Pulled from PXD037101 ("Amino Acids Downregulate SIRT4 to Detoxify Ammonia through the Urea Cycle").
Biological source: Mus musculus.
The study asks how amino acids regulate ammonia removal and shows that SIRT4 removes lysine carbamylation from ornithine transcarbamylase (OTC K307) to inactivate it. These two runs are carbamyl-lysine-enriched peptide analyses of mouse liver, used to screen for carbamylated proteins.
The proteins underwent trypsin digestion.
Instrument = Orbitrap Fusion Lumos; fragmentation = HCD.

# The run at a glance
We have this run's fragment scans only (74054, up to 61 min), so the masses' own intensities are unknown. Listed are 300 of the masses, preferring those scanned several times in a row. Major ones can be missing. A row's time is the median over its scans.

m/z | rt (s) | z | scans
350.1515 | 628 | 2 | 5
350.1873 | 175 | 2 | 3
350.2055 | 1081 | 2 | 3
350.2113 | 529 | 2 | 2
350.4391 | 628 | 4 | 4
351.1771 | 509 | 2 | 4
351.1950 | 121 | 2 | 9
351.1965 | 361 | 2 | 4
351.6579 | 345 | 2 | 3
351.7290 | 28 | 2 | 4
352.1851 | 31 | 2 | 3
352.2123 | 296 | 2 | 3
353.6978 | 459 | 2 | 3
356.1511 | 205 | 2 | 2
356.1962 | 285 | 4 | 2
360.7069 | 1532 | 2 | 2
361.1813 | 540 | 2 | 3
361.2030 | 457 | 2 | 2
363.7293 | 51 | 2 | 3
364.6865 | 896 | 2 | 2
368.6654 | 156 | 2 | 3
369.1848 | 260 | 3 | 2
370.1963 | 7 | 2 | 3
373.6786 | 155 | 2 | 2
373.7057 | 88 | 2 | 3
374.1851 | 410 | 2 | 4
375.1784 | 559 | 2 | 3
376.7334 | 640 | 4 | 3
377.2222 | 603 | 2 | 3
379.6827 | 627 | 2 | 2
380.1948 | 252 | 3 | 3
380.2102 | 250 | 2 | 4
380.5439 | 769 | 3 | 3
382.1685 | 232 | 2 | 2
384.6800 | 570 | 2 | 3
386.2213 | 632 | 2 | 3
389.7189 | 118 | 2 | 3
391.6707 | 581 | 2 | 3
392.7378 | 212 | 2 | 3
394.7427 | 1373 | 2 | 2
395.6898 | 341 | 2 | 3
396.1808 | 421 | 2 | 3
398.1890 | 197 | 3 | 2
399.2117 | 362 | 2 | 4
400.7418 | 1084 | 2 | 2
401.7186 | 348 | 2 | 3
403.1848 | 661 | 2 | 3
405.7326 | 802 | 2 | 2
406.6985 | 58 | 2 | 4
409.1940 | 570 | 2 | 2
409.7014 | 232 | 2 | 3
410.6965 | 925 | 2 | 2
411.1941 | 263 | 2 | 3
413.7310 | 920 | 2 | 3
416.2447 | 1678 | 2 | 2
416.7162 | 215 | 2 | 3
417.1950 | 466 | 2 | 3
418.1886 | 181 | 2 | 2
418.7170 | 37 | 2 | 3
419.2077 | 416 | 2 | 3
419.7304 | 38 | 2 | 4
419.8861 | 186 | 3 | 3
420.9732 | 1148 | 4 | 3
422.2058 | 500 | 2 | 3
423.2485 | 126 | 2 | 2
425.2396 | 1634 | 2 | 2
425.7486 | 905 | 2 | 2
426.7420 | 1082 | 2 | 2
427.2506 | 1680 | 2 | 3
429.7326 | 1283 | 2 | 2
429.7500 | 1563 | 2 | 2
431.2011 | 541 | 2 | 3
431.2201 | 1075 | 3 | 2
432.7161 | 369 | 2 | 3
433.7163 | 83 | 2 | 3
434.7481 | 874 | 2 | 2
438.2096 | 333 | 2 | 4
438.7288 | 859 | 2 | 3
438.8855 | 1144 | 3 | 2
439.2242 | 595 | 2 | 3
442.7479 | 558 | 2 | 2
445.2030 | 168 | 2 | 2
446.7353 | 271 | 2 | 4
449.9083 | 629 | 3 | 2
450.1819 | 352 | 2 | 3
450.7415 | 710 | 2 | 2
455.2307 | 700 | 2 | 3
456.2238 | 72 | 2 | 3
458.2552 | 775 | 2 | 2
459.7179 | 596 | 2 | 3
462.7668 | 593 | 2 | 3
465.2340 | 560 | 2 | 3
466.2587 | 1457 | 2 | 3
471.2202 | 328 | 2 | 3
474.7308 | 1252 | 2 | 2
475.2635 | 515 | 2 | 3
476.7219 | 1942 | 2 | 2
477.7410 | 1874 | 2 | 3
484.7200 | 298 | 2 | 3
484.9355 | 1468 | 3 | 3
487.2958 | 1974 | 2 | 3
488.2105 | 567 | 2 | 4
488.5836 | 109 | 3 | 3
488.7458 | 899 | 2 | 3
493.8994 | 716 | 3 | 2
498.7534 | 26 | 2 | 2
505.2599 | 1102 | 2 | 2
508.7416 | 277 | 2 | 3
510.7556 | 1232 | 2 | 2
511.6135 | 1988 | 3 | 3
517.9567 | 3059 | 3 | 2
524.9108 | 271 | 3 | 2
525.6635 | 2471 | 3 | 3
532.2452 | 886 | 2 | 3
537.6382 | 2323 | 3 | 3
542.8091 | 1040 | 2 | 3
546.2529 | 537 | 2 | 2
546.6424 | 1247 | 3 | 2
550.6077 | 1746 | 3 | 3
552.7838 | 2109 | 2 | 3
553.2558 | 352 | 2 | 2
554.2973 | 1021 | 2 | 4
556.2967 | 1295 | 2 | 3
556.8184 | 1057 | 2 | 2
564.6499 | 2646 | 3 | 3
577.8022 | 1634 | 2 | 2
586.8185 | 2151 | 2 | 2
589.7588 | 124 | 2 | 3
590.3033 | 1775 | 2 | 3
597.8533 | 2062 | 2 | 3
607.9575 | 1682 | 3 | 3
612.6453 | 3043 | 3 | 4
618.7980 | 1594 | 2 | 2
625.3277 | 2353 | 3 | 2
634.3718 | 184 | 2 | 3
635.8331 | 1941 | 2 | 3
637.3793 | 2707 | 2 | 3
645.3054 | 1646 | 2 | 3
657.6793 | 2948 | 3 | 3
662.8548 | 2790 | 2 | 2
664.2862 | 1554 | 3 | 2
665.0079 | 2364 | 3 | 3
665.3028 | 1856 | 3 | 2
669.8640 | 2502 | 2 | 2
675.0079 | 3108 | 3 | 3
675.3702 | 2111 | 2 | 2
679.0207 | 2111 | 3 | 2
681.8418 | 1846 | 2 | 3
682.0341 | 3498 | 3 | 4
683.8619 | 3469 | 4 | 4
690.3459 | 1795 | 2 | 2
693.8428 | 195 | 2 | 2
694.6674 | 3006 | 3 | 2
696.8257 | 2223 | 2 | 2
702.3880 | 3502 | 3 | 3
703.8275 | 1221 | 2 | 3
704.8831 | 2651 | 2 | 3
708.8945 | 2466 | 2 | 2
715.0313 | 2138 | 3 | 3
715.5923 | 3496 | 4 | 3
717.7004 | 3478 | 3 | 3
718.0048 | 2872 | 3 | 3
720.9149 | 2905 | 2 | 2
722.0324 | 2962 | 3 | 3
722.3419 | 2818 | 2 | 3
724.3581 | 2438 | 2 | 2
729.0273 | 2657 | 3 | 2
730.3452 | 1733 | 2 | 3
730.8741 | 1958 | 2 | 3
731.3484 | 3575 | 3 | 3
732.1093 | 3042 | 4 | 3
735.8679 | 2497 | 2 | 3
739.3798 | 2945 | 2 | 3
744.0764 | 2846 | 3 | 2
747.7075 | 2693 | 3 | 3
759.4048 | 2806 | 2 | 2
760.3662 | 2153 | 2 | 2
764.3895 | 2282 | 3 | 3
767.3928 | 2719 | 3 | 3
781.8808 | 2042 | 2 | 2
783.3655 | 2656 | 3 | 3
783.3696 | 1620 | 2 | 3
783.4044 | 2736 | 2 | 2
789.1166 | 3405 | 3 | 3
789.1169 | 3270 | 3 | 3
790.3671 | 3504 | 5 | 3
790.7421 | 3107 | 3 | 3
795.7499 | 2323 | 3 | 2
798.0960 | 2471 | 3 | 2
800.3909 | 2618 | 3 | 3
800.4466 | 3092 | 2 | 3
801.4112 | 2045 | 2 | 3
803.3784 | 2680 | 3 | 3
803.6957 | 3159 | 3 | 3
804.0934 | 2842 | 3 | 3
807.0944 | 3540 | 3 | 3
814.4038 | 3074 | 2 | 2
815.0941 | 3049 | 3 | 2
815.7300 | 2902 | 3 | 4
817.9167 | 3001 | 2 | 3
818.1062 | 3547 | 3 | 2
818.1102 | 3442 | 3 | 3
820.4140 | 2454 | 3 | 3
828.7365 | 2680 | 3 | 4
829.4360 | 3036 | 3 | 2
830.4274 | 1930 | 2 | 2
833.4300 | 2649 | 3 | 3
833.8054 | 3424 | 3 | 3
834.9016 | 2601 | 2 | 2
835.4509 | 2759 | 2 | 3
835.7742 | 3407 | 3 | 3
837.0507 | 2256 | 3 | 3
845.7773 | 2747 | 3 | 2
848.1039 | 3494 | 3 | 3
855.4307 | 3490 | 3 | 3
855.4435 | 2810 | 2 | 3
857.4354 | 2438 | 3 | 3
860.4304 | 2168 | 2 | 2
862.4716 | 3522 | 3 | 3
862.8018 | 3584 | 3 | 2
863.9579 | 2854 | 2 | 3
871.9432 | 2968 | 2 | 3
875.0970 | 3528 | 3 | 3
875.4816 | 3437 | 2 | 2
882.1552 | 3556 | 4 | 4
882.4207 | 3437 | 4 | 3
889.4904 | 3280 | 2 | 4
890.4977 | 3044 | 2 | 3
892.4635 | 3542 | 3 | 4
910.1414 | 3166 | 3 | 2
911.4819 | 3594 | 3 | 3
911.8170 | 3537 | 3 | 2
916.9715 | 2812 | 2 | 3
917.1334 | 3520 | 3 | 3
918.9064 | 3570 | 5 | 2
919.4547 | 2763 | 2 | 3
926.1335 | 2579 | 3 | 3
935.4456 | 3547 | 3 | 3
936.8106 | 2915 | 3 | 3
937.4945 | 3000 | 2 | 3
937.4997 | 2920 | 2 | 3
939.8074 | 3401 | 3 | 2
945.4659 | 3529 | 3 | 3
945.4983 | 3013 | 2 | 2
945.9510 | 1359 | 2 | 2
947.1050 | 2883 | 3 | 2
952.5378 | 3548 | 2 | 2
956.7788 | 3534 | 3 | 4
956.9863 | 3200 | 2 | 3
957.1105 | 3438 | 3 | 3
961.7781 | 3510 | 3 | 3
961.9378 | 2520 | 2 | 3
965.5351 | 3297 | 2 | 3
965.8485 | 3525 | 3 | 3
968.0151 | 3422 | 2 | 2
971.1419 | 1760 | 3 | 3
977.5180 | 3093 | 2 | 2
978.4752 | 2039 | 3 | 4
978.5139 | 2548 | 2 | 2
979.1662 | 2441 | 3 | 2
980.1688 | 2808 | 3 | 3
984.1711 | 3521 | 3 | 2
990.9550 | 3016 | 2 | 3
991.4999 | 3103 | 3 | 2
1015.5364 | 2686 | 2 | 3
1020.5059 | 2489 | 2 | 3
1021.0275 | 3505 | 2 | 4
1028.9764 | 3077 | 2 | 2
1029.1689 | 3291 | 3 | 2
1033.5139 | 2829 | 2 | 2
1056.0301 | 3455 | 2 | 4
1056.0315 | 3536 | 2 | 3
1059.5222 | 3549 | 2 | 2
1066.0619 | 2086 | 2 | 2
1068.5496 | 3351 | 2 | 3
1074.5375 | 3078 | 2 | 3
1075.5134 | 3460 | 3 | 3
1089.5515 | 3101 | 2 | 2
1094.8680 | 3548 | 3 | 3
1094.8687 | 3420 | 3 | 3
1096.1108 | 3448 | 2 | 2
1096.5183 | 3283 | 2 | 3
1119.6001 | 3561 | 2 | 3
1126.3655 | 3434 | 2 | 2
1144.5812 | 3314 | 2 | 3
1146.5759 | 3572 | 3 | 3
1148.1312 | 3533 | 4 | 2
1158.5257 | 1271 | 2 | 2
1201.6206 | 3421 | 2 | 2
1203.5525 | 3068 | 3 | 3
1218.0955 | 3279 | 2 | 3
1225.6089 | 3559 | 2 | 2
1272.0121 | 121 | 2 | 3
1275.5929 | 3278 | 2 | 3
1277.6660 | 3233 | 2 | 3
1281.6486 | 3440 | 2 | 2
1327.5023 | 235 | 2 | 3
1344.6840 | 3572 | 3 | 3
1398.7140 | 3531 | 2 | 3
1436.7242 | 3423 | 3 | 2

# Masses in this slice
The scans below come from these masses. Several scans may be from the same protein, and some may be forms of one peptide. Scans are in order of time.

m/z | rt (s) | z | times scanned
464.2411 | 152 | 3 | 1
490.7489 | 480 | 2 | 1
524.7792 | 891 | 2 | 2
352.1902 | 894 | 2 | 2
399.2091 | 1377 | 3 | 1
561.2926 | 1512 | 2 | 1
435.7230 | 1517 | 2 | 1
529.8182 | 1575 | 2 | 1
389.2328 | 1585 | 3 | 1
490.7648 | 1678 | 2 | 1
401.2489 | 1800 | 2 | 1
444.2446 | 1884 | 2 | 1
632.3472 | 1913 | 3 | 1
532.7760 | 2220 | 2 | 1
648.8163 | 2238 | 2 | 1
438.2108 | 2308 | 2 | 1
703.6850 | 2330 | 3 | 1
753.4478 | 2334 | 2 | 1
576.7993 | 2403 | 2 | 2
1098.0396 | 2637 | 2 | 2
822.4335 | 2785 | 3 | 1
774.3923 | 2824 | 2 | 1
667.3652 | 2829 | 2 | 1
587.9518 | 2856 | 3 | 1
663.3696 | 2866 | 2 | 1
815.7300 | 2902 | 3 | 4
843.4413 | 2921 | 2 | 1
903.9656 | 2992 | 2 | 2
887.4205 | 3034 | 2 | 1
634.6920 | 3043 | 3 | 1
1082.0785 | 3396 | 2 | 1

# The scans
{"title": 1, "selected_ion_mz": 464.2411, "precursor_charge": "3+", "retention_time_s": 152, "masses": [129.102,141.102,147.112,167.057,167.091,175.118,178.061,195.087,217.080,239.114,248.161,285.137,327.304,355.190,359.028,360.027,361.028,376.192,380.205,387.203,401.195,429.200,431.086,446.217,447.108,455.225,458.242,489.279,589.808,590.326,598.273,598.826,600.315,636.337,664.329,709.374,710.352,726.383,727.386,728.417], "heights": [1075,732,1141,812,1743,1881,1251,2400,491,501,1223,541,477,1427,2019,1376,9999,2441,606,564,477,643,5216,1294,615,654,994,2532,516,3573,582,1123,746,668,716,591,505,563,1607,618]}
Candidate: GHK[Carbamidomethyl]FHHTIGGSR
How sure: likely, 75%
Protein: Large ribosomal subunit protein eL15 (Rpl15, Q9CZM2), if the peptide is right
Explained peaks: 590.326: y6, 489.279: y5, 376.192: y4, 195.087: b2, 175.118: y1, 167.091: a2, 727.386: y7, 355.190: y7-H2O²⁺, 598.826: y10²⁺, 458.242: p-H2O³⁺, 664.329: b5, 636.337: a5, 380.205: b3, 709.374: y7-H2O, 285.137: FH internal, 589.808: y10-H2O²⁺, 710.352: y7-NH3, 239.114: HT internal, 401.195: b6²⁺

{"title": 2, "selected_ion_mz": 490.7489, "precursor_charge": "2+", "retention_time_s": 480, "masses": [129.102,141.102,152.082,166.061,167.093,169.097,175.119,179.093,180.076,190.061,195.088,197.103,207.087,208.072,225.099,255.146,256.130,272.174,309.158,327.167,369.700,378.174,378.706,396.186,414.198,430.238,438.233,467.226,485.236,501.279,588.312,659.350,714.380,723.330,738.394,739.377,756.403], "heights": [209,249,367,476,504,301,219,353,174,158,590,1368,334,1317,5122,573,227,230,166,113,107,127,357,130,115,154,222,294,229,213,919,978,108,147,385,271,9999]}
Candidate: SHPASASAPR
How sure: near certain, 99%
Protein: Membrane progesterone receptor epsilon (Paqr9, Q6TCG2)
Explained peaks: 756.403: y8, 225.099: b2, 197.103: a2, 659.350: y7, 588.312: y6, 255.146: y2-NH3, 738.394: y8-H2O, 378.706: y8²⁺, 207.087: b2-H2O, 169.097: PA internal, 739.377: y8-NH3, 141.102: PA-CO internal, 272.174: y2, 485.236: PASASA internal, 256.130: PAS internal, 438.233: y9-H2O²⁺, 175.119: y1, 501.279: y5, 430.238: y4, 414.198: PASAS internal, 327.167: PASA internal, 369.700: y8-H2O²⁺

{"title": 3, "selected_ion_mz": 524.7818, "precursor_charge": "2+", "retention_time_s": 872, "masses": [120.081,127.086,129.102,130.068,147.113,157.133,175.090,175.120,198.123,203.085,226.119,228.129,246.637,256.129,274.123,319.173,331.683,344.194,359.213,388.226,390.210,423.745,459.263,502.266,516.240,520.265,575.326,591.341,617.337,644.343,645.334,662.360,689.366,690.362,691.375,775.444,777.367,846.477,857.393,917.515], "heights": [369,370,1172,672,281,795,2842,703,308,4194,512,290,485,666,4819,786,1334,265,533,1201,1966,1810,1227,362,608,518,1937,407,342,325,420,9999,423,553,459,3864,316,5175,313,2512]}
Candidate: MAAISK[Carbamidomethyl]ASGR
How sure: very likely, 90%
Protein: Selenide, water dikinase 2 (Sephs2, P97364)
Explained peaks: 662.360: y6, 846.477: y8, 274.123: b3, 203.085: b2, 775.444: y7, 175.090: a2, 917.515: y9, 390.210: y4, 575.326: y5, 423.745: y8²⁺, 331.683: y6²⁺, 459.263: y9²⁺, 388.226: y7²⁺, 319.173: y3, 175.120: y1, 645.334: y6-NH3, 644.343: y6-H2O, 344.194: SK[Carbamidomethyl]A internal

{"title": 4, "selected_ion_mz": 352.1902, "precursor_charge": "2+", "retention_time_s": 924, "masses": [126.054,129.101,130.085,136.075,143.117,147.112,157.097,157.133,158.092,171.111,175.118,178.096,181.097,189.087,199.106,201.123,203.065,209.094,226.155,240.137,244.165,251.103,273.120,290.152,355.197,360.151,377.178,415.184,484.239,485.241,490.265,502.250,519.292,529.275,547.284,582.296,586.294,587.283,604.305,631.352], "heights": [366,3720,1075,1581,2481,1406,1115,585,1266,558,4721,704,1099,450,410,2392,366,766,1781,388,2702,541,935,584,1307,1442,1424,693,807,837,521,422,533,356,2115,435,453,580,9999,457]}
Candidate: VGGLSDR
How sure: near certain, 99%
Protein: a variant or close relative of NAD(P)H oxidoreductase RTN4IP1, mitochondrial (Rtn4ip1, Q924D0)
Explained peaks: 604.305: y6, 175.118: y1, 129.101: a2, 143.117: GL-CO internal, 201.123: LS internal, 547.284: y5, 360.151: y3-NH3, 377.178: y3, 158.092: y1-NH3, 157.097: b2, 273.120: y2-NH3, 587.283: y6-NH3, 171.111: GL internal, 490.265: y4, 586.294: y6-H2O, 203.065: SD internal, 529.275: y5-H2O

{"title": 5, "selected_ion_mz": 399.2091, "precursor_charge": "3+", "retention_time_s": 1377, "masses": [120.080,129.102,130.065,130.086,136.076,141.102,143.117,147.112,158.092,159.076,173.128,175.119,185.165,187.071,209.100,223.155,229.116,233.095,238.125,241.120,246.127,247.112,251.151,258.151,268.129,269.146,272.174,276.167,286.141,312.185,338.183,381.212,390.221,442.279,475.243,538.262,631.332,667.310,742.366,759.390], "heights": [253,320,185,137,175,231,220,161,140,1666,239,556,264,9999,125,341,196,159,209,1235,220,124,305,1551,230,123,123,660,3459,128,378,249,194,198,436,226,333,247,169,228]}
Candidate: HLWQGVHYR
How sure: very likely, 90%
Protein: NAD(P)H oxidoreductase RTN4IP1, mitochondrial (Rtn4ip1, Q924D0)
Explained peaks: 175.119: y1, 475.243: y3, 338.183: y2, 223.155: a2, 631.332: y5, 251.151: b2, 759.390: y6, 238.125: y3²⁺, 136.076: imm Y, 742.366: y6-NH3, 158.092: y1-NH3

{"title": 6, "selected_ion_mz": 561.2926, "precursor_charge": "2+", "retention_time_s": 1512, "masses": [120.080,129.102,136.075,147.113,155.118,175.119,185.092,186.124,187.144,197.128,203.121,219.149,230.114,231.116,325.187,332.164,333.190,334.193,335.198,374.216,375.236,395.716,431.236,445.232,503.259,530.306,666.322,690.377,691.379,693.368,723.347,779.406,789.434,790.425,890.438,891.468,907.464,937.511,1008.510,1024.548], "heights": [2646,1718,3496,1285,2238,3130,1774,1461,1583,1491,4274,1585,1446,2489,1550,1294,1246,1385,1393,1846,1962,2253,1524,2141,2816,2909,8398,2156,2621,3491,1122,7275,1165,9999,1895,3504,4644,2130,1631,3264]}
Candidate: VMTPYVQQR
How sure: near certain, 99%
Protein: Membrane progesterone receptor epsilon (Paqr9, Q6TCG2)
Explained peaks: 790.425: y6, 203.121: a2, 891.468: y7, 136.075: imm Y, 693.368: y5, 175.119: y1, 530.306: y4, 231.116: b2, 395.716: y6²⁺, 431.236: y3, 332.164: b3

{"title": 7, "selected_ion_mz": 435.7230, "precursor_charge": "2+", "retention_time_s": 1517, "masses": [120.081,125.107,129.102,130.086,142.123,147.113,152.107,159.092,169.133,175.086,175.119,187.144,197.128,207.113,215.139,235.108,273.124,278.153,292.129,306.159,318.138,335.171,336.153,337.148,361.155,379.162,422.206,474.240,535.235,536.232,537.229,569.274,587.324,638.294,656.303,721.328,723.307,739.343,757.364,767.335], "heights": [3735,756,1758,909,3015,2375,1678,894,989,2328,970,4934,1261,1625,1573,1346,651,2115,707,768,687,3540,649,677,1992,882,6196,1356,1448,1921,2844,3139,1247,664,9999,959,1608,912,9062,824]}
Candidate: LTSFSGMK
How sure: near certain, 99%
Protein: Selenide, water dikinase 2 (Sephs2, P97364)
Explained peaks: 656.303: y6, 422.206: y4, 187.144: a2, 120.081: imm F, 335.171: y3, 569.274: y5, 147.113: y1, 278.153: y2, 129.102: y1-H2O, 207.113: SF-CO internal, 215.139: b2, 235.108: SF internal, 197.128: b2-H2O, 739.343: y7-H2O, 130.086: y1-NH3, 379.162: SFSG internal, 292.129: FSG internal, 638.294: y6-H2O, 336.153: TSF internal

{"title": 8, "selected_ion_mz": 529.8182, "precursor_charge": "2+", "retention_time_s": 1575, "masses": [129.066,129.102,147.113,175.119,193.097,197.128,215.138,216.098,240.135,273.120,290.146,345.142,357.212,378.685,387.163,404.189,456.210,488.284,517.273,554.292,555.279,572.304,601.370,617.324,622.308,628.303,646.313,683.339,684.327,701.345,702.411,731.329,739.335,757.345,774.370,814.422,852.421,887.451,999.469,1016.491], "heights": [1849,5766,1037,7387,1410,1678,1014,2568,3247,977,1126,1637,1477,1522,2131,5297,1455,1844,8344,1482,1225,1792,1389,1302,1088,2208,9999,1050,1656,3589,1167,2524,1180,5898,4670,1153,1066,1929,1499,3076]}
Candidate: EKVTPLMIK
How sure: very likely, 90%
Protein: Selenide, water dikinase 2 (Sephs2, P97364)
Explained peaks: 129.102: y1-H2O, 240.135: b2-H2O, 357.212: b3, 601.370: y5, 702.411: y6, 147.113: y1

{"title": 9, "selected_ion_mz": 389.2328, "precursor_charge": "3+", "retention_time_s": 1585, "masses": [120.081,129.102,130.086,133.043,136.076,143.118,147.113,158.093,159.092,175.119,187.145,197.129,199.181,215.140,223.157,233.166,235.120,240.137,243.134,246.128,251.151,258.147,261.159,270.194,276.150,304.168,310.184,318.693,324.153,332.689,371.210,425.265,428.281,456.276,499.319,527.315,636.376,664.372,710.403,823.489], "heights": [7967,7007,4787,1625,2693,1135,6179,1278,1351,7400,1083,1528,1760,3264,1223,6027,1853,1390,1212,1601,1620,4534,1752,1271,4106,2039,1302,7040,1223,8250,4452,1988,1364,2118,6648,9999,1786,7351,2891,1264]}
Candidate: RLWAHLIEK
How sure: near certain, 99%
Protein: Methylmalonyl-CoA mutase, mitochondrial (Mmut, P16332)
Explained peaks: 527.315: b4, 332.689: b5²⁺, 664.372: b5, 129.102: y1-H2O, 499.319: a4, 147.113: y1, 130.086: y1-NH3, 258.147: y2-H2O, 371.210: LWA internal, 276.150: y2, 456.276: b3, 636.376: a5, 428.281: a3, 159.092: imm W, 270.194: b2

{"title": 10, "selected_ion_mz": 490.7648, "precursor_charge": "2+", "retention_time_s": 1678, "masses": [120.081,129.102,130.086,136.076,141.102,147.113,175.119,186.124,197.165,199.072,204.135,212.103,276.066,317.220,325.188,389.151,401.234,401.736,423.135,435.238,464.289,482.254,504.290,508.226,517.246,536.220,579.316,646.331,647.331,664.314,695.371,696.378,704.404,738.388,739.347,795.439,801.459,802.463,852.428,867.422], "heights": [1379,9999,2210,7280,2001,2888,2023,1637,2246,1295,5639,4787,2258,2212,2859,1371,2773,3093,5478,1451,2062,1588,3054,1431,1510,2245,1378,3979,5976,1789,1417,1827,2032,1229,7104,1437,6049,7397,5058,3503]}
Candidate: KIC[Carbamidomethyl]DFLGK
How sure: near certain, 99%
Protein: Sulfotransferase 2A1 (Sult2a1, P52843) (or a close relative)
Explained peaks: 129.102: y1-H2O, 739.347: y6, 204.135: y2, 423.135: C[Carbamidomethyl]DF internal, 852.428: y7, 147.113: y1, 536.220: IC[Carbamidomethyl]DF internal, 317.220: y3, 130.086: y1-NH3, 464.289: y4, 664.314: b5, 186.124: y2-H2O, 482.254: p-NH3²⁺, 517.246: b4, 120.081: imm F, 579.316: y5, 389.151: IC[Carbamidomethyl]D internal

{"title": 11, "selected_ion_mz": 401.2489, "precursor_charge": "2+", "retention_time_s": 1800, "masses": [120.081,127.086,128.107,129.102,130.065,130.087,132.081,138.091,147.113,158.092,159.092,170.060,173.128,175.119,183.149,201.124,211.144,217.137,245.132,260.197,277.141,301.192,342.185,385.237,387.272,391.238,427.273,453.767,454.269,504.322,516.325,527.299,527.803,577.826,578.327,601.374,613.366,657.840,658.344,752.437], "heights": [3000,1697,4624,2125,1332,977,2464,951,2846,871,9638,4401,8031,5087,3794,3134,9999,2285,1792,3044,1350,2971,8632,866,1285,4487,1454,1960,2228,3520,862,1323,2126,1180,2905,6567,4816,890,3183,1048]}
Candidate: VTPLMIK
How sure: near certain, 98%
Protein: Selenide, water dikinase 2 (Sephs2, P97364) (or a close relative)
Explained peaks: 342.185: PLM internal, 173.128: a2, 601.374: y5, 391.238: y3, 504.322: y4, 201.124: b2, 260.197: y2, 301.192: y5²⁺, 147.113: y1, 129.102: y1-H2O, 130.087: y1-NH3

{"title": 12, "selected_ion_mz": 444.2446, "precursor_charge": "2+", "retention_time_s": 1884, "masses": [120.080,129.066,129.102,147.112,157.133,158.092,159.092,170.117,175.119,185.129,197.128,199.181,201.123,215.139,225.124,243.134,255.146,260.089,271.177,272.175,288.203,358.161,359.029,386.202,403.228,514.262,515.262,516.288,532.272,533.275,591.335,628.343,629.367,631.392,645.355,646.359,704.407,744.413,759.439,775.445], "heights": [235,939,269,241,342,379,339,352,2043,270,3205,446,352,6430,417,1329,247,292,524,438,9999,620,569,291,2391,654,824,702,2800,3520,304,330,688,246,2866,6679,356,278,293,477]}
Candidate: EILEDIR
How sure: near certain, 98%
Protein: Sulfotransferase 2A1 (Sult2a1, P52843) (or a close relative)
Explained peaks: 288.203: y2, 215.139: a2, 645.355: y5, 532.272: y4, 403.228: y3, 175.119: y1, 243.134: b2, 514.262: y4-H2O, 358.161: LED internal, 271.177: y2-NH3, 225.124: b2-H2O, 158.092: y1-NH3, 386.202: y3-NH3

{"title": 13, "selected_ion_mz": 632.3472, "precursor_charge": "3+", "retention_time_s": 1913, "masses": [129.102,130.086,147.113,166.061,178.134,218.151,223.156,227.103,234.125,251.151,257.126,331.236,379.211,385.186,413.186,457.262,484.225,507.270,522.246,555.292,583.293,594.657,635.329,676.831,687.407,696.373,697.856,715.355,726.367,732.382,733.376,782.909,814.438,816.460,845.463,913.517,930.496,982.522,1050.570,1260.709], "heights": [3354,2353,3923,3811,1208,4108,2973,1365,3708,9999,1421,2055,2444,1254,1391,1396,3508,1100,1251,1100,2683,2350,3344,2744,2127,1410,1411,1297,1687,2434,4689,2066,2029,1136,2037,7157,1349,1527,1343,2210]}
Candidate: LHQQQPLHPEWAVLAK
How sure: near certain, 99%
Protein: Methylmalonyl-CoA mutase, mitochondrial (Mmut, P16332)
Explained peaks: 251.151: b2, 913.517: y8, 733.376: b12²⁺, 218.151: y2, 147.113: y1, 129.102: y1-H2O, 635.329: b5, 223.156: a2, 583.293: PEWAV internal, 379.211: b3, 732.382: b6, 130.086: y1-NH3, 594.657: y15³⁺, 1260.709: y11, 782.909: b13²⁺, 331.236: y3, 845.463: b7, 814.438: y14-NH3²⁺, 982.522: b8, 257.126: QQ internal, 697.856: b11²⁺, 696.373: PEWAVL internal, 457.262: y8²⁺, 413.186: PEW internal, 227.103: PE internal, 1050.570: y9, 715.355: b6-NH3, 385.186: QQQ internal, 522.246: HQQQ internal, 816.460: y7, 507.270: b4

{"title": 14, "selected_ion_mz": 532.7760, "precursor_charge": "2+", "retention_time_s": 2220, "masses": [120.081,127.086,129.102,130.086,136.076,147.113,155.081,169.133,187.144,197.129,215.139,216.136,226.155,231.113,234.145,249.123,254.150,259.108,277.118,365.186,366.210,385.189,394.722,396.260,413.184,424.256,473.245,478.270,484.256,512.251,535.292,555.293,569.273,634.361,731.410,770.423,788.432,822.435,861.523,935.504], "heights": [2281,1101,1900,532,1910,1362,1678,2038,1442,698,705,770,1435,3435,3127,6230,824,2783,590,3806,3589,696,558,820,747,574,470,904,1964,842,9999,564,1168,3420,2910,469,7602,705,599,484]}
Candidate: EFGPVGIMSK
How sure: near certain, 99%
Protein: Cytochrome P450 3A41 (Cyp3a41a, Q9JMA7)
Explained peaks: 535.292: y5, 788.432: y8, 249.123: a2, 365.186: y3, 366.210: y7²⁺, 634.361: y6, 234.145: y2, 731.410: y7, 259.108: b2-H2O, 120.081: imm F, 169.133: PV-CO internal, 129.102: y1-H2O, 155.081: GP internal, 147.113: y1, 569.273: b6-H2O, 127.086: GP-CO internal, 478.270: y4, 512.251: b5-H2O, 254.150: GPV internal, 216.136: y2-H2O, 413.184: b4-H2O, 197.129: PV internal, 277.118: b2, 394.722: y8²⁺, 130.086: y1-NH3, 935.504: y9, 770.423: y8-H2O

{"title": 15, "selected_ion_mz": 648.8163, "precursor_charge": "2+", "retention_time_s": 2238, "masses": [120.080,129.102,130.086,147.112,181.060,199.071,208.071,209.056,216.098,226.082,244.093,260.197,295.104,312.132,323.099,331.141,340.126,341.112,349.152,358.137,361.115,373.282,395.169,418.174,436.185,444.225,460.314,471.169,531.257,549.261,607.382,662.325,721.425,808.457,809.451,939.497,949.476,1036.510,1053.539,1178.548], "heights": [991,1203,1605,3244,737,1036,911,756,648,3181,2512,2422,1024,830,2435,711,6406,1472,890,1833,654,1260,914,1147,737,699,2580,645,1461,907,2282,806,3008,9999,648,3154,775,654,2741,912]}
Candidate: ENNMSNFSLIK
How sure: near certain, 99%
Protein: Sulfotransferase 2A1 (Sult2a1, P52843)
Explained peaks: 808.457: y7, 340.126: b3-H2O, 147.112: y1, 226.082: b2-H2O, 939.497: y8, 721.425: y6, 1053.539: y9, 460.314: y4, 244.093: b2, 260.197: y2, 607.382: y5, 358.137: b3, 130.086: y1-NH3, 341.112: b3-NH3, 373.282: y3, 129.102: y1-H2O, 120.080: imm F, 349.152: SNF internal, 436.185: SNFS internal, 331.141: SNF-H2O internal, 1036.510: y9-NH3, 216.098: a2, 471.169: b4-H2O

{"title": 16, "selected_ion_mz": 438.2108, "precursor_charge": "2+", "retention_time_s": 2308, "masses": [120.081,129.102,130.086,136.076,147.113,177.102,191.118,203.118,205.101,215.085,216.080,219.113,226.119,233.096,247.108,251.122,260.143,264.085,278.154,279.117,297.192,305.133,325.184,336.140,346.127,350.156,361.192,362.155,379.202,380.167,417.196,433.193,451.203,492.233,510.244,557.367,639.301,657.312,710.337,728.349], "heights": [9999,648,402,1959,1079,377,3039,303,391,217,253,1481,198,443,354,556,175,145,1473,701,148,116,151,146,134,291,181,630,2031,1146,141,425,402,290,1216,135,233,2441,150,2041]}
Candidate: FAFMTMK
How sure: near certain, 99%
Protein: Cytochrome P450 3A41 (Cyp3a41a, Q9JMA7)
Explained peaks: 120.081: imm F, 191.118: a2, 657.312: y5, 728.349: y6, 379.202: y3, 219.113: b2, 278.154: y2, 510.244: y4, 380.167: FMT internal, 147.113: y1, 279.117: FM internal, 129.102: y1-H2O, 362.155: FMT-H2O internal, 251.122: FM-CO internal, 233.096: MT internal, 130.086: y1-NH3, 451.203: AFMT internal, 205.101: MT-CO internal, 247.108: y4-NH3²⁺, 350.156: AFM internal, 492.233: y4-H2O, 639.301: y5-H2O, 215.085: MT-H2O internal, 361.192: y3-H2O, 260.143: y2-H2O, 710.337: y6-H2O

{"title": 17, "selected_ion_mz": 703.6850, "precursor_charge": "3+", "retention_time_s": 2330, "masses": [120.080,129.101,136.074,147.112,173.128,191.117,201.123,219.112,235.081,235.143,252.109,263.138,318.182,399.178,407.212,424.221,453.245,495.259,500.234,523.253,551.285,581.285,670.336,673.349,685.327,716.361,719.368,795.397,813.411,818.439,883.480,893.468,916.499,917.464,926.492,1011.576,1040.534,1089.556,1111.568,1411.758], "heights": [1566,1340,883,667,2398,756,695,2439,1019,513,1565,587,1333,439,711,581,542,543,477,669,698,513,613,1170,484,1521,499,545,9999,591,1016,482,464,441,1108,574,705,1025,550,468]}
Candidate: NHFTVAQAEAFDKVFQEK
How sure: near certain, 99%
Protein: Sulfotransferase 2A1 (Sult2a1, P52843) (or a close relative)
Explained peaks: 120.080: imm F, 252.109: b2, 129.101: y1-H2O, 235.081: b2-NH3, 1040.534: y8, 551.285: y4, 147.112: y1, 670.336: b6, 1111.568: y9, 581.285: b5-H2O, 893.468: y7, 500.234: b4, 917.464: b16²⁺, 399.178: b3
Apparently also in the isolation window: FAVYLPPQAESGK, charge 2, m/z 703.87; its peaks: 219.112: b2, 318.182: b3, 716.361: y7, 813.411: y8, 916.499: b8, 926.492: y9, 1089.556: y10

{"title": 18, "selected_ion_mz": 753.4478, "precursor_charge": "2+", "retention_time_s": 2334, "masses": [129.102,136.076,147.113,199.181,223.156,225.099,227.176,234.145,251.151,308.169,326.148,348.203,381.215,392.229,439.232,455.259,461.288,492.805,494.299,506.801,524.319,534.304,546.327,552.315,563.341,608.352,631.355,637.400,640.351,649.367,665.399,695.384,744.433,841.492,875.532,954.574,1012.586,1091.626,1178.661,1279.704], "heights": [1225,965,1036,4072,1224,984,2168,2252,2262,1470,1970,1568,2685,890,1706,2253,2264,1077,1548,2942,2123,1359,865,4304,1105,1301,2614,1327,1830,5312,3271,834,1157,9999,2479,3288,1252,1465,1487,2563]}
Candidate: LITSHLPIHLFSK
How sure: near certain, 99%
Protein: Sulfotransferase 2A1 (Sult2a1, P52843) (or a close relative)
Explained peaks: 841.492: y7, 552.315: b5, 199.181: a2, 954.574: y8, 665.399: b6, 506.801: b9²⁺, 381.215: y3, 631.355: y5, 1279.704: y11, 875.532: b8, 461.288: HLPI internal, 251.151: HL internal, 234.145: y2, 227.176: b2, 524.319: a5, 326.148: TSH internal, 640.351: y11²⁺, 439.232: ITSH internal, 348.203: HLP internal, 494.299: y4, 1178.661: y10, 1091.626: y9, 534.304: b5-H2O, 637.400: a6, 608.352: PIHLF internal, 1012.586: b9, 129.102: y1-H2O, 223.156: HL-CO internal, 744.433: y6, 563.341: b10²⁺, 147.113: y1, 225.099: SH internal, 546.327: y9²⁺, 695.384: PIHLFS internal

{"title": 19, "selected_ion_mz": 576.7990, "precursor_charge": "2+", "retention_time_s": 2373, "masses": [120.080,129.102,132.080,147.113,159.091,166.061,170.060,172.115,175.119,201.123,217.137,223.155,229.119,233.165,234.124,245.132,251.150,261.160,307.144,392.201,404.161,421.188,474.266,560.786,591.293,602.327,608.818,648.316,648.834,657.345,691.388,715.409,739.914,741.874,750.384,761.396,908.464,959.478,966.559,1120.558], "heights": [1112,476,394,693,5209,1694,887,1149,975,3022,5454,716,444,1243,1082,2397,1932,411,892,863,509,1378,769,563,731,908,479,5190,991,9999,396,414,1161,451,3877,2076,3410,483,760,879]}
Candidate: MIFLGGINC[Carbamidomethyl]K
How sure: toss-up, 50%
Competing matches: MIFIGGINC[Carbamidomethyl]K [toss-up, 50%]
Protein: UDP-glucuronosyltransferase 1A6 (Ugt1a6, Q64435)
Explained peaks, assuming the first: 217.137: a2, 648.316: y6, 908.464: y8, 245.132: b2, 761.396: y7, 421.188: y3, 120.080: imm F, 307.144: y2, 392.201: b3, 591.293: y5, 147.113: y1, 404.161: y3-NH3, 129.102: y1-H2O

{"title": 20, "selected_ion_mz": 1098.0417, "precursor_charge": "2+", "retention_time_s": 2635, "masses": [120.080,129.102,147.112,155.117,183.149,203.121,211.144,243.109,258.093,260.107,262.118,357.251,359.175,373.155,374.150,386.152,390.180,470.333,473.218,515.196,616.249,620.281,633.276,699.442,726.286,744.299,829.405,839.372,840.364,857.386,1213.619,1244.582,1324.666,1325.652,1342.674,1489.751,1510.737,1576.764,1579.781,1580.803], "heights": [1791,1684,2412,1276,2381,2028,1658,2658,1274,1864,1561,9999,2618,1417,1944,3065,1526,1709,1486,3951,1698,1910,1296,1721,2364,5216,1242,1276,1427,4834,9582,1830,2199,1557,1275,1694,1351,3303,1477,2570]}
Candidate: VMQNFSFQPC[Carbamidomethyl]QETQIPLK
How sure: very likely, 90%
Protein: Cytochrome P450 3A41 (Cyp3a41a, Q9JMA7)
Explained peaks: 357.251: y3, 1213.619: y10, 744.299: PC[Carbamidomethyl]QETQ internal, 386.152: QPC[Carbamidomethyl] internal, 359.175: b3, 147.112: y1, 1324.666: y11-NH3, 203.121: a2, 374.150: MQN internal, 620.281: b5, 120.080: imm F, 699.442: y6, 470.333: y4, 129.102: y1-H2O, 390.180: QNF internal, 473.218: b4

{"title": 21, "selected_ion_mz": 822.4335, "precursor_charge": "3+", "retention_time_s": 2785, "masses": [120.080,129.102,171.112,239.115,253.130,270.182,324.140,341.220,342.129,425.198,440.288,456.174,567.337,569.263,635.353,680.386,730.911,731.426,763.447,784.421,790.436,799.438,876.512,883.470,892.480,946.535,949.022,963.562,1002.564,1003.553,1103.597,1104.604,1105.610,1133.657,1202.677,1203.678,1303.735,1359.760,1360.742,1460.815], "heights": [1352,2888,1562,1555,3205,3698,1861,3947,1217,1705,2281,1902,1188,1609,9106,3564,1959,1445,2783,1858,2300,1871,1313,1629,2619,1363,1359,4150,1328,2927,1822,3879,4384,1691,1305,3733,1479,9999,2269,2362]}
Candidate: NPEDLIWHTPEGISIKPLYSR
How sure: near certain, 99%
Protein: Methylmalonyl-CoA mutase, mitochondrial (Mmut, P16332)
Explained peaks: 1359.760: y12, 635.353: y5, 963.562: y8, 680.386: y12²⁺, 763.447: y6, 892.480: y15²⁺, 1460.815: y13, 790.436: y14-H2O²⁺, 730.911: y13²⁺, 456.174: b4, 799.438: y14²⁺, 784.421: y20³⁺, 1133.657: y10, 883.470: y15-H2O²⁺, 569.263: b5, 239.115: HT internal, 946.535: y8-NH3, 949.022: y16²⁺, 342.129: PED internal, 567.337: y10²⁺
Apparently also in the isolation window: GLVAVVTGGASGLGLATAK, charge 2, m/z 821.48; its peaks: 171.112: b2, 270.182: b3, 341.220: b4, 440.288: b5, 1002.564: y12, 1202.677: y14

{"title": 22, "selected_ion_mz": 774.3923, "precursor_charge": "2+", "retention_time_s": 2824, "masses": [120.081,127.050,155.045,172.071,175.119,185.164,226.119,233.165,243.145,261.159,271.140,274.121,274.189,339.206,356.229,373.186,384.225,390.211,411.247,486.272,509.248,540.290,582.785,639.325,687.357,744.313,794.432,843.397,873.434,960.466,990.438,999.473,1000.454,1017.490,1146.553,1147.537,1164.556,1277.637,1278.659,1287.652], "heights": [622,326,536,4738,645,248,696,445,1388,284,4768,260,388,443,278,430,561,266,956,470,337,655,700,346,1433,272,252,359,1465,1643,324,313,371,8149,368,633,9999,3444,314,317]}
Candidate: GNVLFGSWFEHVR
How sure: near certain, 99%
Protein: Sulfotransferase 2A1 (Sult2a1, P52843) (or a close relative)
Explained peaks: 1164.556: y9, 1017.490: y8, 271.140: b3, 172.071: b2, 1277.637: y10, 960.466: y7, 873.434: y6, 687.357: y5, 243.145: a3, 411.247: y3, 582.785: y9²⁺, 540.290: y4, 175.119: y1, 1147.537: y9-NH3, 120.081: imm F, 384.225: b4, 155.045: b2-NH3, 233.165: LF-CO internal, 274.189: y2, 1000.454: y8-NH3, 1146.553: y9-H2O, 639.325: y10²⁺, 509.248: y8²⁺, 999.473: y8-H2O, 261.159: LF internal, 356.229: a4, 274.121: SW internal

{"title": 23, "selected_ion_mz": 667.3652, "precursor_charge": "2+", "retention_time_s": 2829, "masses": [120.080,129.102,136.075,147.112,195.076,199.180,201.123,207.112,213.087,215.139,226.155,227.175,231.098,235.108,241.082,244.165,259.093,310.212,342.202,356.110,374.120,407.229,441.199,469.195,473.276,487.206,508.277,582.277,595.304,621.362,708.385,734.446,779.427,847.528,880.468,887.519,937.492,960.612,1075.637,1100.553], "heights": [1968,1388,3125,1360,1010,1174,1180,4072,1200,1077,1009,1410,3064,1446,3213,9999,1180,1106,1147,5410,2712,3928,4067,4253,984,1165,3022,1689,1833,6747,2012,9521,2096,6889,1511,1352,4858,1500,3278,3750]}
Candidate: EEDLLILTYPK
How sure: near certain, 99%
Protein: Sulfotransferase 2A1 (Sult2a1, P52843) (or a close relative)
Explained peaks: 244.165: y2, 734.446: y6, 847.528: y7, 621.362: y5, 356.110: b3-H2O, 469.195: b4-H2O, 407.229: y3, 1075.637: y9, 241.082: b2-H2O, 136.075: imm Y, 231.098: a2, 508.277: y4, 374.120: b3, 582.277: b5-H2O, 960.612: y8, 227.175: LL internal, 129.102: y1-H2O, 147.112: y1, 259.093: b2, 199.180: LL-CO internal, 487.206: b4, 342.202: DLL internal, 215.139: LT internal, 226.155: y2-H2O
Apparently also in the isolation window: SFYGTALFLC[Carbamidomethyl]R, charge 2, m/z 667.83; its peaks: 235.108: b2, 595.304: y4, 708.385: y5, 779.427: y6, 880.468: y7, 937.492: y8, 1100.553: y9

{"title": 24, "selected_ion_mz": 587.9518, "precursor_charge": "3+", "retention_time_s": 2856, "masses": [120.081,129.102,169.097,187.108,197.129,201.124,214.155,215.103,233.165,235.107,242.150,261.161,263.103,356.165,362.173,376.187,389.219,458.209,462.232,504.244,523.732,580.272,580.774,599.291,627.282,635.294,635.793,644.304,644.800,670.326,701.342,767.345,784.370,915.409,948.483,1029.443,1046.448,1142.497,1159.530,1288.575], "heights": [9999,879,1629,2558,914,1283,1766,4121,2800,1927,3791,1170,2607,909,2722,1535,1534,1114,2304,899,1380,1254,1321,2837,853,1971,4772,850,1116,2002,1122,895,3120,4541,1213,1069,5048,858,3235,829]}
Candidate: VDFLQLMMNAHNNSK
How sure: near certain, 99%
Protein: Cytochrome P450 3A41 (Cyp3a41a, Q9JMA7)
Explained peaks: 120.081: imm F, 1046.448: y9, 635.793: y11-NH3²⁺, 915.409: y8, 215.103: b2, 242.150: LQ internal, 1159.530: y10, 784.370: y7, 599.291: y5, 233.165: FL-CO internal, 362.173: b3, 263.103: DF internal, 187.108: a2, 462.232: y4, 670.326: y6, 635.294: y11-H2O²⁺, 235.107: DF-CO internal, 214.155: LQ-CO internal, 376.187: DFL internal, 389.219: FLQ internal, 523.732: y9²⁺, 580.774: y10²⁺+i, 580.272: y10²⁺, 261.161: FL internal, 644.800: y11²⁺+i, 458.209: y8²⁺, 504.244: DFLQ internal, 767.345: y7-NH3, 129.102: y1-H2O, 1142.497: y10-NH3, 644.304: y11²⁺

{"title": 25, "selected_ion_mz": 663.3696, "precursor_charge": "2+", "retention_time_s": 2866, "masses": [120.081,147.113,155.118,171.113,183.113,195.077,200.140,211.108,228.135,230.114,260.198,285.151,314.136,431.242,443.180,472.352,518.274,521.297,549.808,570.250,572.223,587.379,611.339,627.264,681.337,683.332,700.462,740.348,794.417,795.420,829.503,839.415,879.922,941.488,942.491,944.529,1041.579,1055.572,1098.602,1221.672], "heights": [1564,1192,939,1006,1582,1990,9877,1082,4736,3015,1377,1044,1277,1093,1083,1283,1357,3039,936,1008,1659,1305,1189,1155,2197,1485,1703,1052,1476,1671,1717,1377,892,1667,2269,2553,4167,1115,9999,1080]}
Candidate: NLGPDELDLVLK
How sure: near certain, 99%
Protein: Sulfotransferase 2A1 (Sult2a1, P52843) (or a close relative)
Explained peaks: 1098.602: y10, 200.140: a2, 228.135: b2, 1041.579: y9, 521.297: y9²⁺, 944.529: y8, 829.503: y7, 700.462: y6, 260.198: y2, 587.379: y5, 472.352: y4, 147.113: y1, 211.108: b2-NH3, 285.151: b3, 171.113: LG internal, 549.808: y10²⁺
Apparently also in the isolation window: TQPTDEEMLFIYSHFK, charge 3, m/z 662.65; its peaks: 230.114: b2, 431.242: y3, 518.274: y4, 681.337: y5, 794.417: y6, 941.488: y7

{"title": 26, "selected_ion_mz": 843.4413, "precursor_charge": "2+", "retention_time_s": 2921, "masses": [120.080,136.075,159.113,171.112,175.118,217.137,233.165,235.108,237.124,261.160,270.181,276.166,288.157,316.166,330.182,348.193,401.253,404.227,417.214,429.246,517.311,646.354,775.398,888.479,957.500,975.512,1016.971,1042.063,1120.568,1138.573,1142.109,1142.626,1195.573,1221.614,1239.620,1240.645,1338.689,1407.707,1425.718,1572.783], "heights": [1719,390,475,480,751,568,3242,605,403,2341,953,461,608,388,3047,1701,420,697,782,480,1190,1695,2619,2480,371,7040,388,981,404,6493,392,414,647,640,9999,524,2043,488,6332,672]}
Candidate: IFSVTYSLEELQTR
How sure: near certain, 99%
Protein: UDP-glucuronosyltransferase 1A6 (Ugt1a6, Q64435)
Explained peaks: 1239.620: y10, 975.512: y8, 1138.573: y9, 1425.718: y12, 233.165: a2, 330.182: b3-H2O, 775.398: y6, 888.479: y7, 261.160: b2, 1338.689: y11, 120.080: imm F, 348.193: b3, 646.354: y5, 517.311: y4, 175.118: y1, 404.227: y3, 1572.783: y13, 1221.614: y10-H2O, 288.157: SVT internal, 235.108: FS internal, 1407.707: y12-H2O, 429.246: b4-H2O, 276.166: y2, 1120.568: y9-H2O, 136.075: imm Y, 957.500: y8-H2O

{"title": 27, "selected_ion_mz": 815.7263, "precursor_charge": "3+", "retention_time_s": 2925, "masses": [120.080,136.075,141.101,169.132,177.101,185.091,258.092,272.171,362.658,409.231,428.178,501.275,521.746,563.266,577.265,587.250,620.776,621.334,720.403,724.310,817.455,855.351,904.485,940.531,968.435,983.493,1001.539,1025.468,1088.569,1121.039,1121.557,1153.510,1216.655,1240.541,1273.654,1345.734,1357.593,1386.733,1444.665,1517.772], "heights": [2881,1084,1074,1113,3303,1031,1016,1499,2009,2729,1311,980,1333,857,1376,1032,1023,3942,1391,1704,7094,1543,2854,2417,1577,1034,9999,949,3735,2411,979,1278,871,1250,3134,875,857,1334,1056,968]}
Candidate: GFPC[Carbamidomethyl]SLEHMLGQSPSPVSYVPR
How sure: near certain, 99%
Protein: UDP-glucuronosyltransferase 1A6 (Ugt1a6, Q64435)
Explained peaks: 1001.539: y9, 817.455: y7, 621.334: y5, 1088.569: y10, 177.101: a2, 1273.654: y12, 120.080: imm F, 904.485: y8, 409.231: y7²⁺, 1121.039: y20²⁺, 724.310: PC[Carbamidomethyl]SLEH internal, 272.171: y2, 720.403: y6, 1386.733: y13, 136.075: imm Y, 983.493: y18-H2O²⁺, 587.250: PC[Carbamidomethyl]SLE internal, 185.091: SP internal, 258.092: PC[Carbamidomethyl] internal, 501.275: y9²⁺, 1517.772: y14, 1357.593: b12

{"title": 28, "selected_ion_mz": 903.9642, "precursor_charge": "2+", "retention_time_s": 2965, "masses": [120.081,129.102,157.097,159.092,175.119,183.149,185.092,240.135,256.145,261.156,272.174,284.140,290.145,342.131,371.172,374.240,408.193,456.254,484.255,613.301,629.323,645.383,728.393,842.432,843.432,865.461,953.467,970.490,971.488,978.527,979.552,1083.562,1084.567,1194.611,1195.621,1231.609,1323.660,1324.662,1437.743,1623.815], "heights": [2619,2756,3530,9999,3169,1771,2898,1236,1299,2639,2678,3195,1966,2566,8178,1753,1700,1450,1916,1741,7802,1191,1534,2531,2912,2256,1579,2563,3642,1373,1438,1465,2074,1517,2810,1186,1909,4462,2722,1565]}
Candidate: SPWIETDIGYSALINK
How sure: near certain, 99%
Protein: Sulfotransferase 2A1 (Sult2a1, P52843)
Explained peaks: 159.092: imm W, 371.172: b3, 157.097: a2, 185.092: b2, 129.102: y1-H2O, 261.156: y2, 484.255: b4, 1323.660: y12, 374.240: y3, 613.301: b5
Apparently also in the isolation window: EKPYFPIPEDC[Carbamidomethyl]TFIQNVPLEDR, charge 3, m/z 903.11; its peaks: 175.119: y1, 290.145: y2, 629.323: y5, 728.393: y6, 842.432: y7, 970.490: y8

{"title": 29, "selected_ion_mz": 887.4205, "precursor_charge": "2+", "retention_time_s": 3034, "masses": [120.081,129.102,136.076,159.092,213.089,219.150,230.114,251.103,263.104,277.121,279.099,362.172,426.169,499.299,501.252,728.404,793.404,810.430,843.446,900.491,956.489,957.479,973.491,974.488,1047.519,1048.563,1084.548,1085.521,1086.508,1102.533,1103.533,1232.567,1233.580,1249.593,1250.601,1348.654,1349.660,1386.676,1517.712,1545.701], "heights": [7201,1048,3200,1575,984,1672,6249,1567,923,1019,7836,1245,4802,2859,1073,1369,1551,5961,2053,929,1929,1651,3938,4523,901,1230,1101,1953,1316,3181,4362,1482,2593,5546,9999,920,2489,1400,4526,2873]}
Candidate: YDFVFEYPRPVMPN
How sure: near certain, 99%
Protein: UDP-glucuronosyltransferase 1A6 (Ugt1a6, Q64435)
Explained peaks: 279.099: b2, 120.081: imm F, 230.114: y2, 810.430: y7, 1249.593: y10, 426.169: b3, 974.488: y8+i, 1103.533: y9+i, 973.491: y8, 136.076: imm Y, 1102.533: y9, 1085.521: y9-NH3, 251.103: a2, 793.404: y7-NH3, 1232.567: y10-NH3, 362.172: DFV internal, 213.089: y2-NH3, 263.104: DF internal, 1348.654: y11

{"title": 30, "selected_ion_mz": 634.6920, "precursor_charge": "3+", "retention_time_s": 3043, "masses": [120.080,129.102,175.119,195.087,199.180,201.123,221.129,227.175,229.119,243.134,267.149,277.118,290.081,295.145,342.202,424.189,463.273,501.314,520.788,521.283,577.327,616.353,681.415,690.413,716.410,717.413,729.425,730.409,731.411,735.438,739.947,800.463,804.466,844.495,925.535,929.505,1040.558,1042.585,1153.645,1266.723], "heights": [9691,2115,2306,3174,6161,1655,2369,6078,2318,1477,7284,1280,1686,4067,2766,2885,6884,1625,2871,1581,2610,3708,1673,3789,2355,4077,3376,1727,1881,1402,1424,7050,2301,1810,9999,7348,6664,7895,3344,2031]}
Candidate: FFEVILIDPFHK[Carbamidomethyl]AIR
How sure: toss-up, 60%
Competing matches: FFEVILIDPFH[Carbamidomethyl]KAIR [long shot, 10%]
Protein: Large ribosomal subunit protein eL15 (Rpl15, Q9CZM2), if the peptide is right
Explained peaks, assuming the first: 925.535: y7, 120.080: imm F, 267.149: a2, 463.273: y7²⁺, 1040.558: y8, 199.180: IL-CO internal, 227.175: IL internal, 295.145: b2, 690.413: y11²⁺, 1153.645: y9, 424.189: b3, 520.788: y8²⁺, 342.202: EVI internal, 577.327: y9²⁺, 229.119: EV internal, 175.119: y1, 804.466: y13²⁺, 1266.723: y10, 731.411: b6-H2O, 844.495: b7-H2O, 681.415: y5, 201.123: EV-CO internal, 739.947: y12²⁺, 277.118: FE internal

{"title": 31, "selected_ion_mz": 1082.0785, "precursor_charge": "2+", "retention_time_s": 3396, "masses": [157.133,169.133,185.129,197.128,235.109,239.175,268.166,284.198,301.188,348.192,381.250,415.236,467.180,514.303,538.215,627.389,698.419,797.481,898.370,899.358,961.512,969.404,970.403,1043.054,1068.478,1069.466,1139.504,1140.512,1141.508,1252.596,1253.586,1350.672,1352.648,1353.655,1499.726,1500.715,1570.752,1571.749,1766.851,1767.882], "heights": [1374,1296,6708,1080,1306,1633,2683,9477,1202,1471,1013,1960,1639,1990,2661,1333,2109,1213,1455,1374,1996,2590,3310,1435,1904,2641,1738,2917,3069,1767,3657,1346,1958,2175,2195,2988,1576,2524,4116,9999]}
Candidate: ALVLPVAFVLAVAC[Carbamidomethyl]TVAC[Carbamidomethyl]C[Carbamidomethyl]K as its M+1 isotope
How sure: very likely, 90%
Protein: Membrane progesterone receptor epsilon (Paqr9, Q6TCG2)
Explained peaks: 284.198: b3, 185.129: b2, 970.403: y8+i, 1141.508: y10+2i, 1140.512: y10+i, 268.166: PVA internal, 538.215: y4, 969.404: y8, 415.236: PVAF internal, 1068.478: y9, 1252.596: y11, 1139.504: y10, 467.180: y3, 898.370: y7, 157.133: a2, 627.389: PVAFVL internal

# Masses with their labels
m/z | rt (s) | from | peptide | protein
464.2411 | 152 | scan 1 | GHK[Carbamidomethyl]FHHTIGGSR (uncertain) | Rpl15, if the peptide is right
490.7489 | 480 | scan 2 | SHPASASAPR | Paqr9
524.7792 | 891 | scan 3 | MAAISK[Carbamidomethyl]ASGR | Sephs2
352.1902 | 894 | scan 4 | VGGLSDR | a variant or close relative of Rtn4ip1
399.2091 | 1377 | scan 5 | HLWQGVHYR | Rtn4ip1
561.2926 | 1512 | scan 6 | VMTPYVQQR | Paqr9
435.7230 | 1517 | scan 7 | LTSFSGMK | Sephs2
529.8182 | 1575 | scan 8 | EKVTPLMIK | Sephs2
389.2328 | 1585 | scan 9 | RLWAHLIEK | Mmut
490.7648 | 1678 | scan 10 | KIC[Carbamidomethyl]DFLGK | Sult2a1 (or a close relative)
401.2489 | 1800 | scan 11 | VTPLMIK | Sephs2 (or a close relative)
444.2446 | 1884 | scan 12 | EILEDIR | Sult2a1 (or a close relative)
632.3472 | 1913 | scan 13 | LHQQQPLHPEWAVLAK | Mmut
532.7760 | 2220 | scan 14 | EFGPVGIMSK | Cyp3a41a
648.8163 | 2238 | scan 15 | ENNMSNFSLIK | Sult2a1
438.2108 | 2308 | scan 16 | FAFMTMK | Cyp3a41a
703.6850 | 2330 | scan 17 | NHFTVAQAEAFDKVFQEK | Sult2a1 (or a close relative)
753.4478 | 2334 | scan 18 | LITSHLPIHLFSK | Sult2a1 (or a close relative)
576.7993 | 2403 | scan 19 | MIFLGGINC[Carbamidomethyl]K (I or L uncertain) | Ugt1a6
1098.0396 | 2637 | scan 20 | VMQNFSFQPC[Carbamidomethyl]QETQIPLK | Cyp3a41a
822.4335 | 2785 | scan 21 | NPEDLIWHTPEGISIKPLYSR | Mmut
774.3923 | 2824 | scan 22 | GNVLFGSWFEHVR | Sult2a1 (or a close relative)
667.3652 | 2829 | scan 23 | EEDLLILTYPK | Sult2a1 (or a close relative)
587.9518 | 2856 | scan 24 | VDFLQLMMNAHNNSK | Cyp3a41a
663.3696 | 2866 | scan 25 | NLGPDELDLVLK | Sult2a1 (or a close relative)
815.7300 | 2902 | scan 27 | GFPC[Carbamidomethyl]SLEHMLGQSPSPVSYVPR | Ugt1a6
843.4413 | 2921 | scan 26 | IFSVTYSLEELQTR | Ugt1a6
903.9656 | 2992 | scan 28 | SPWIETDIGYSALINK | Sult2a1
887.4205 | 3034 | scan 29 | YDFVFEYPRPVMPN | Ugt1a6
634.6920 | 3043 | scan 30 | FFEVILIDPFHK[Carbamidomethyl]AIR (uncertain) | Rpl15, if the peptide is right
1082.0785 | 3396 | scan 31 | ALVLPVAFVLAVAC[Carbamidomethyl]TVAC[Carbamidomethyl]C[Carbamidomethyl]K as its M+1 isotope | Paqr9

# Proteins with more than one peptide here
- Scans 2, 6 and 31: 3 peptides of Membrane progesterone receptor epsilon (Paqr9, Q6TCG2). These scans cover residues 23-32, 185-193 and 209-228 of its 375 residues.
- Scans 3, 7, 8 and 11: 4 peptides of Selenide, water dikinase 2 (Sephs2, P97364). These scans cover residues 54-61, 192-200 and 353-362 of its 452 residues. 1 of the peptides could also come from a close relative.
- Scans 4 and 5: 2 peptides of NAD(P)H oxidoreductase RTN4IP1, mitochondrial (Rtn4ip1, Q924D0) or of its close relatives.
- Scans 9, 13 and 21: 3 peptides of Methylmalonyl-CoA mutase, mitochondrial (Mmut, P16332). These scans cover residues 31-46, 53-73 and 325-333 of its 748 residues.
- Scans 10, 12, 15, 17, 18, 22, 23, 25 and 28: 9 peptides of Sulfotransferase 2A1 (Sult2a1, P52843). These scans cover residues 21-27, 34-44, 75-90, 95-107, 156-168, 197-216, 225-235 and 256-273 of its 285 residues. 7 of the peptides could also come from a close relative.
- Scans 14, 16, 20 and 24: 4 peptides of Cytochrome P450 3A41 (Cyp3a41a, Q9JMA7). These scans cover residues 107-116, 269-283, 448-454 and 460-477 of its 504 residues.
- Scans 19, 26, 27 and 29: 4 peptides of UDP-glucuronosyltransferase 1A6 (Ugt1a6, Q64435). These scans cover residues 77-90, 173-194 and 256-279 of its 531 residues.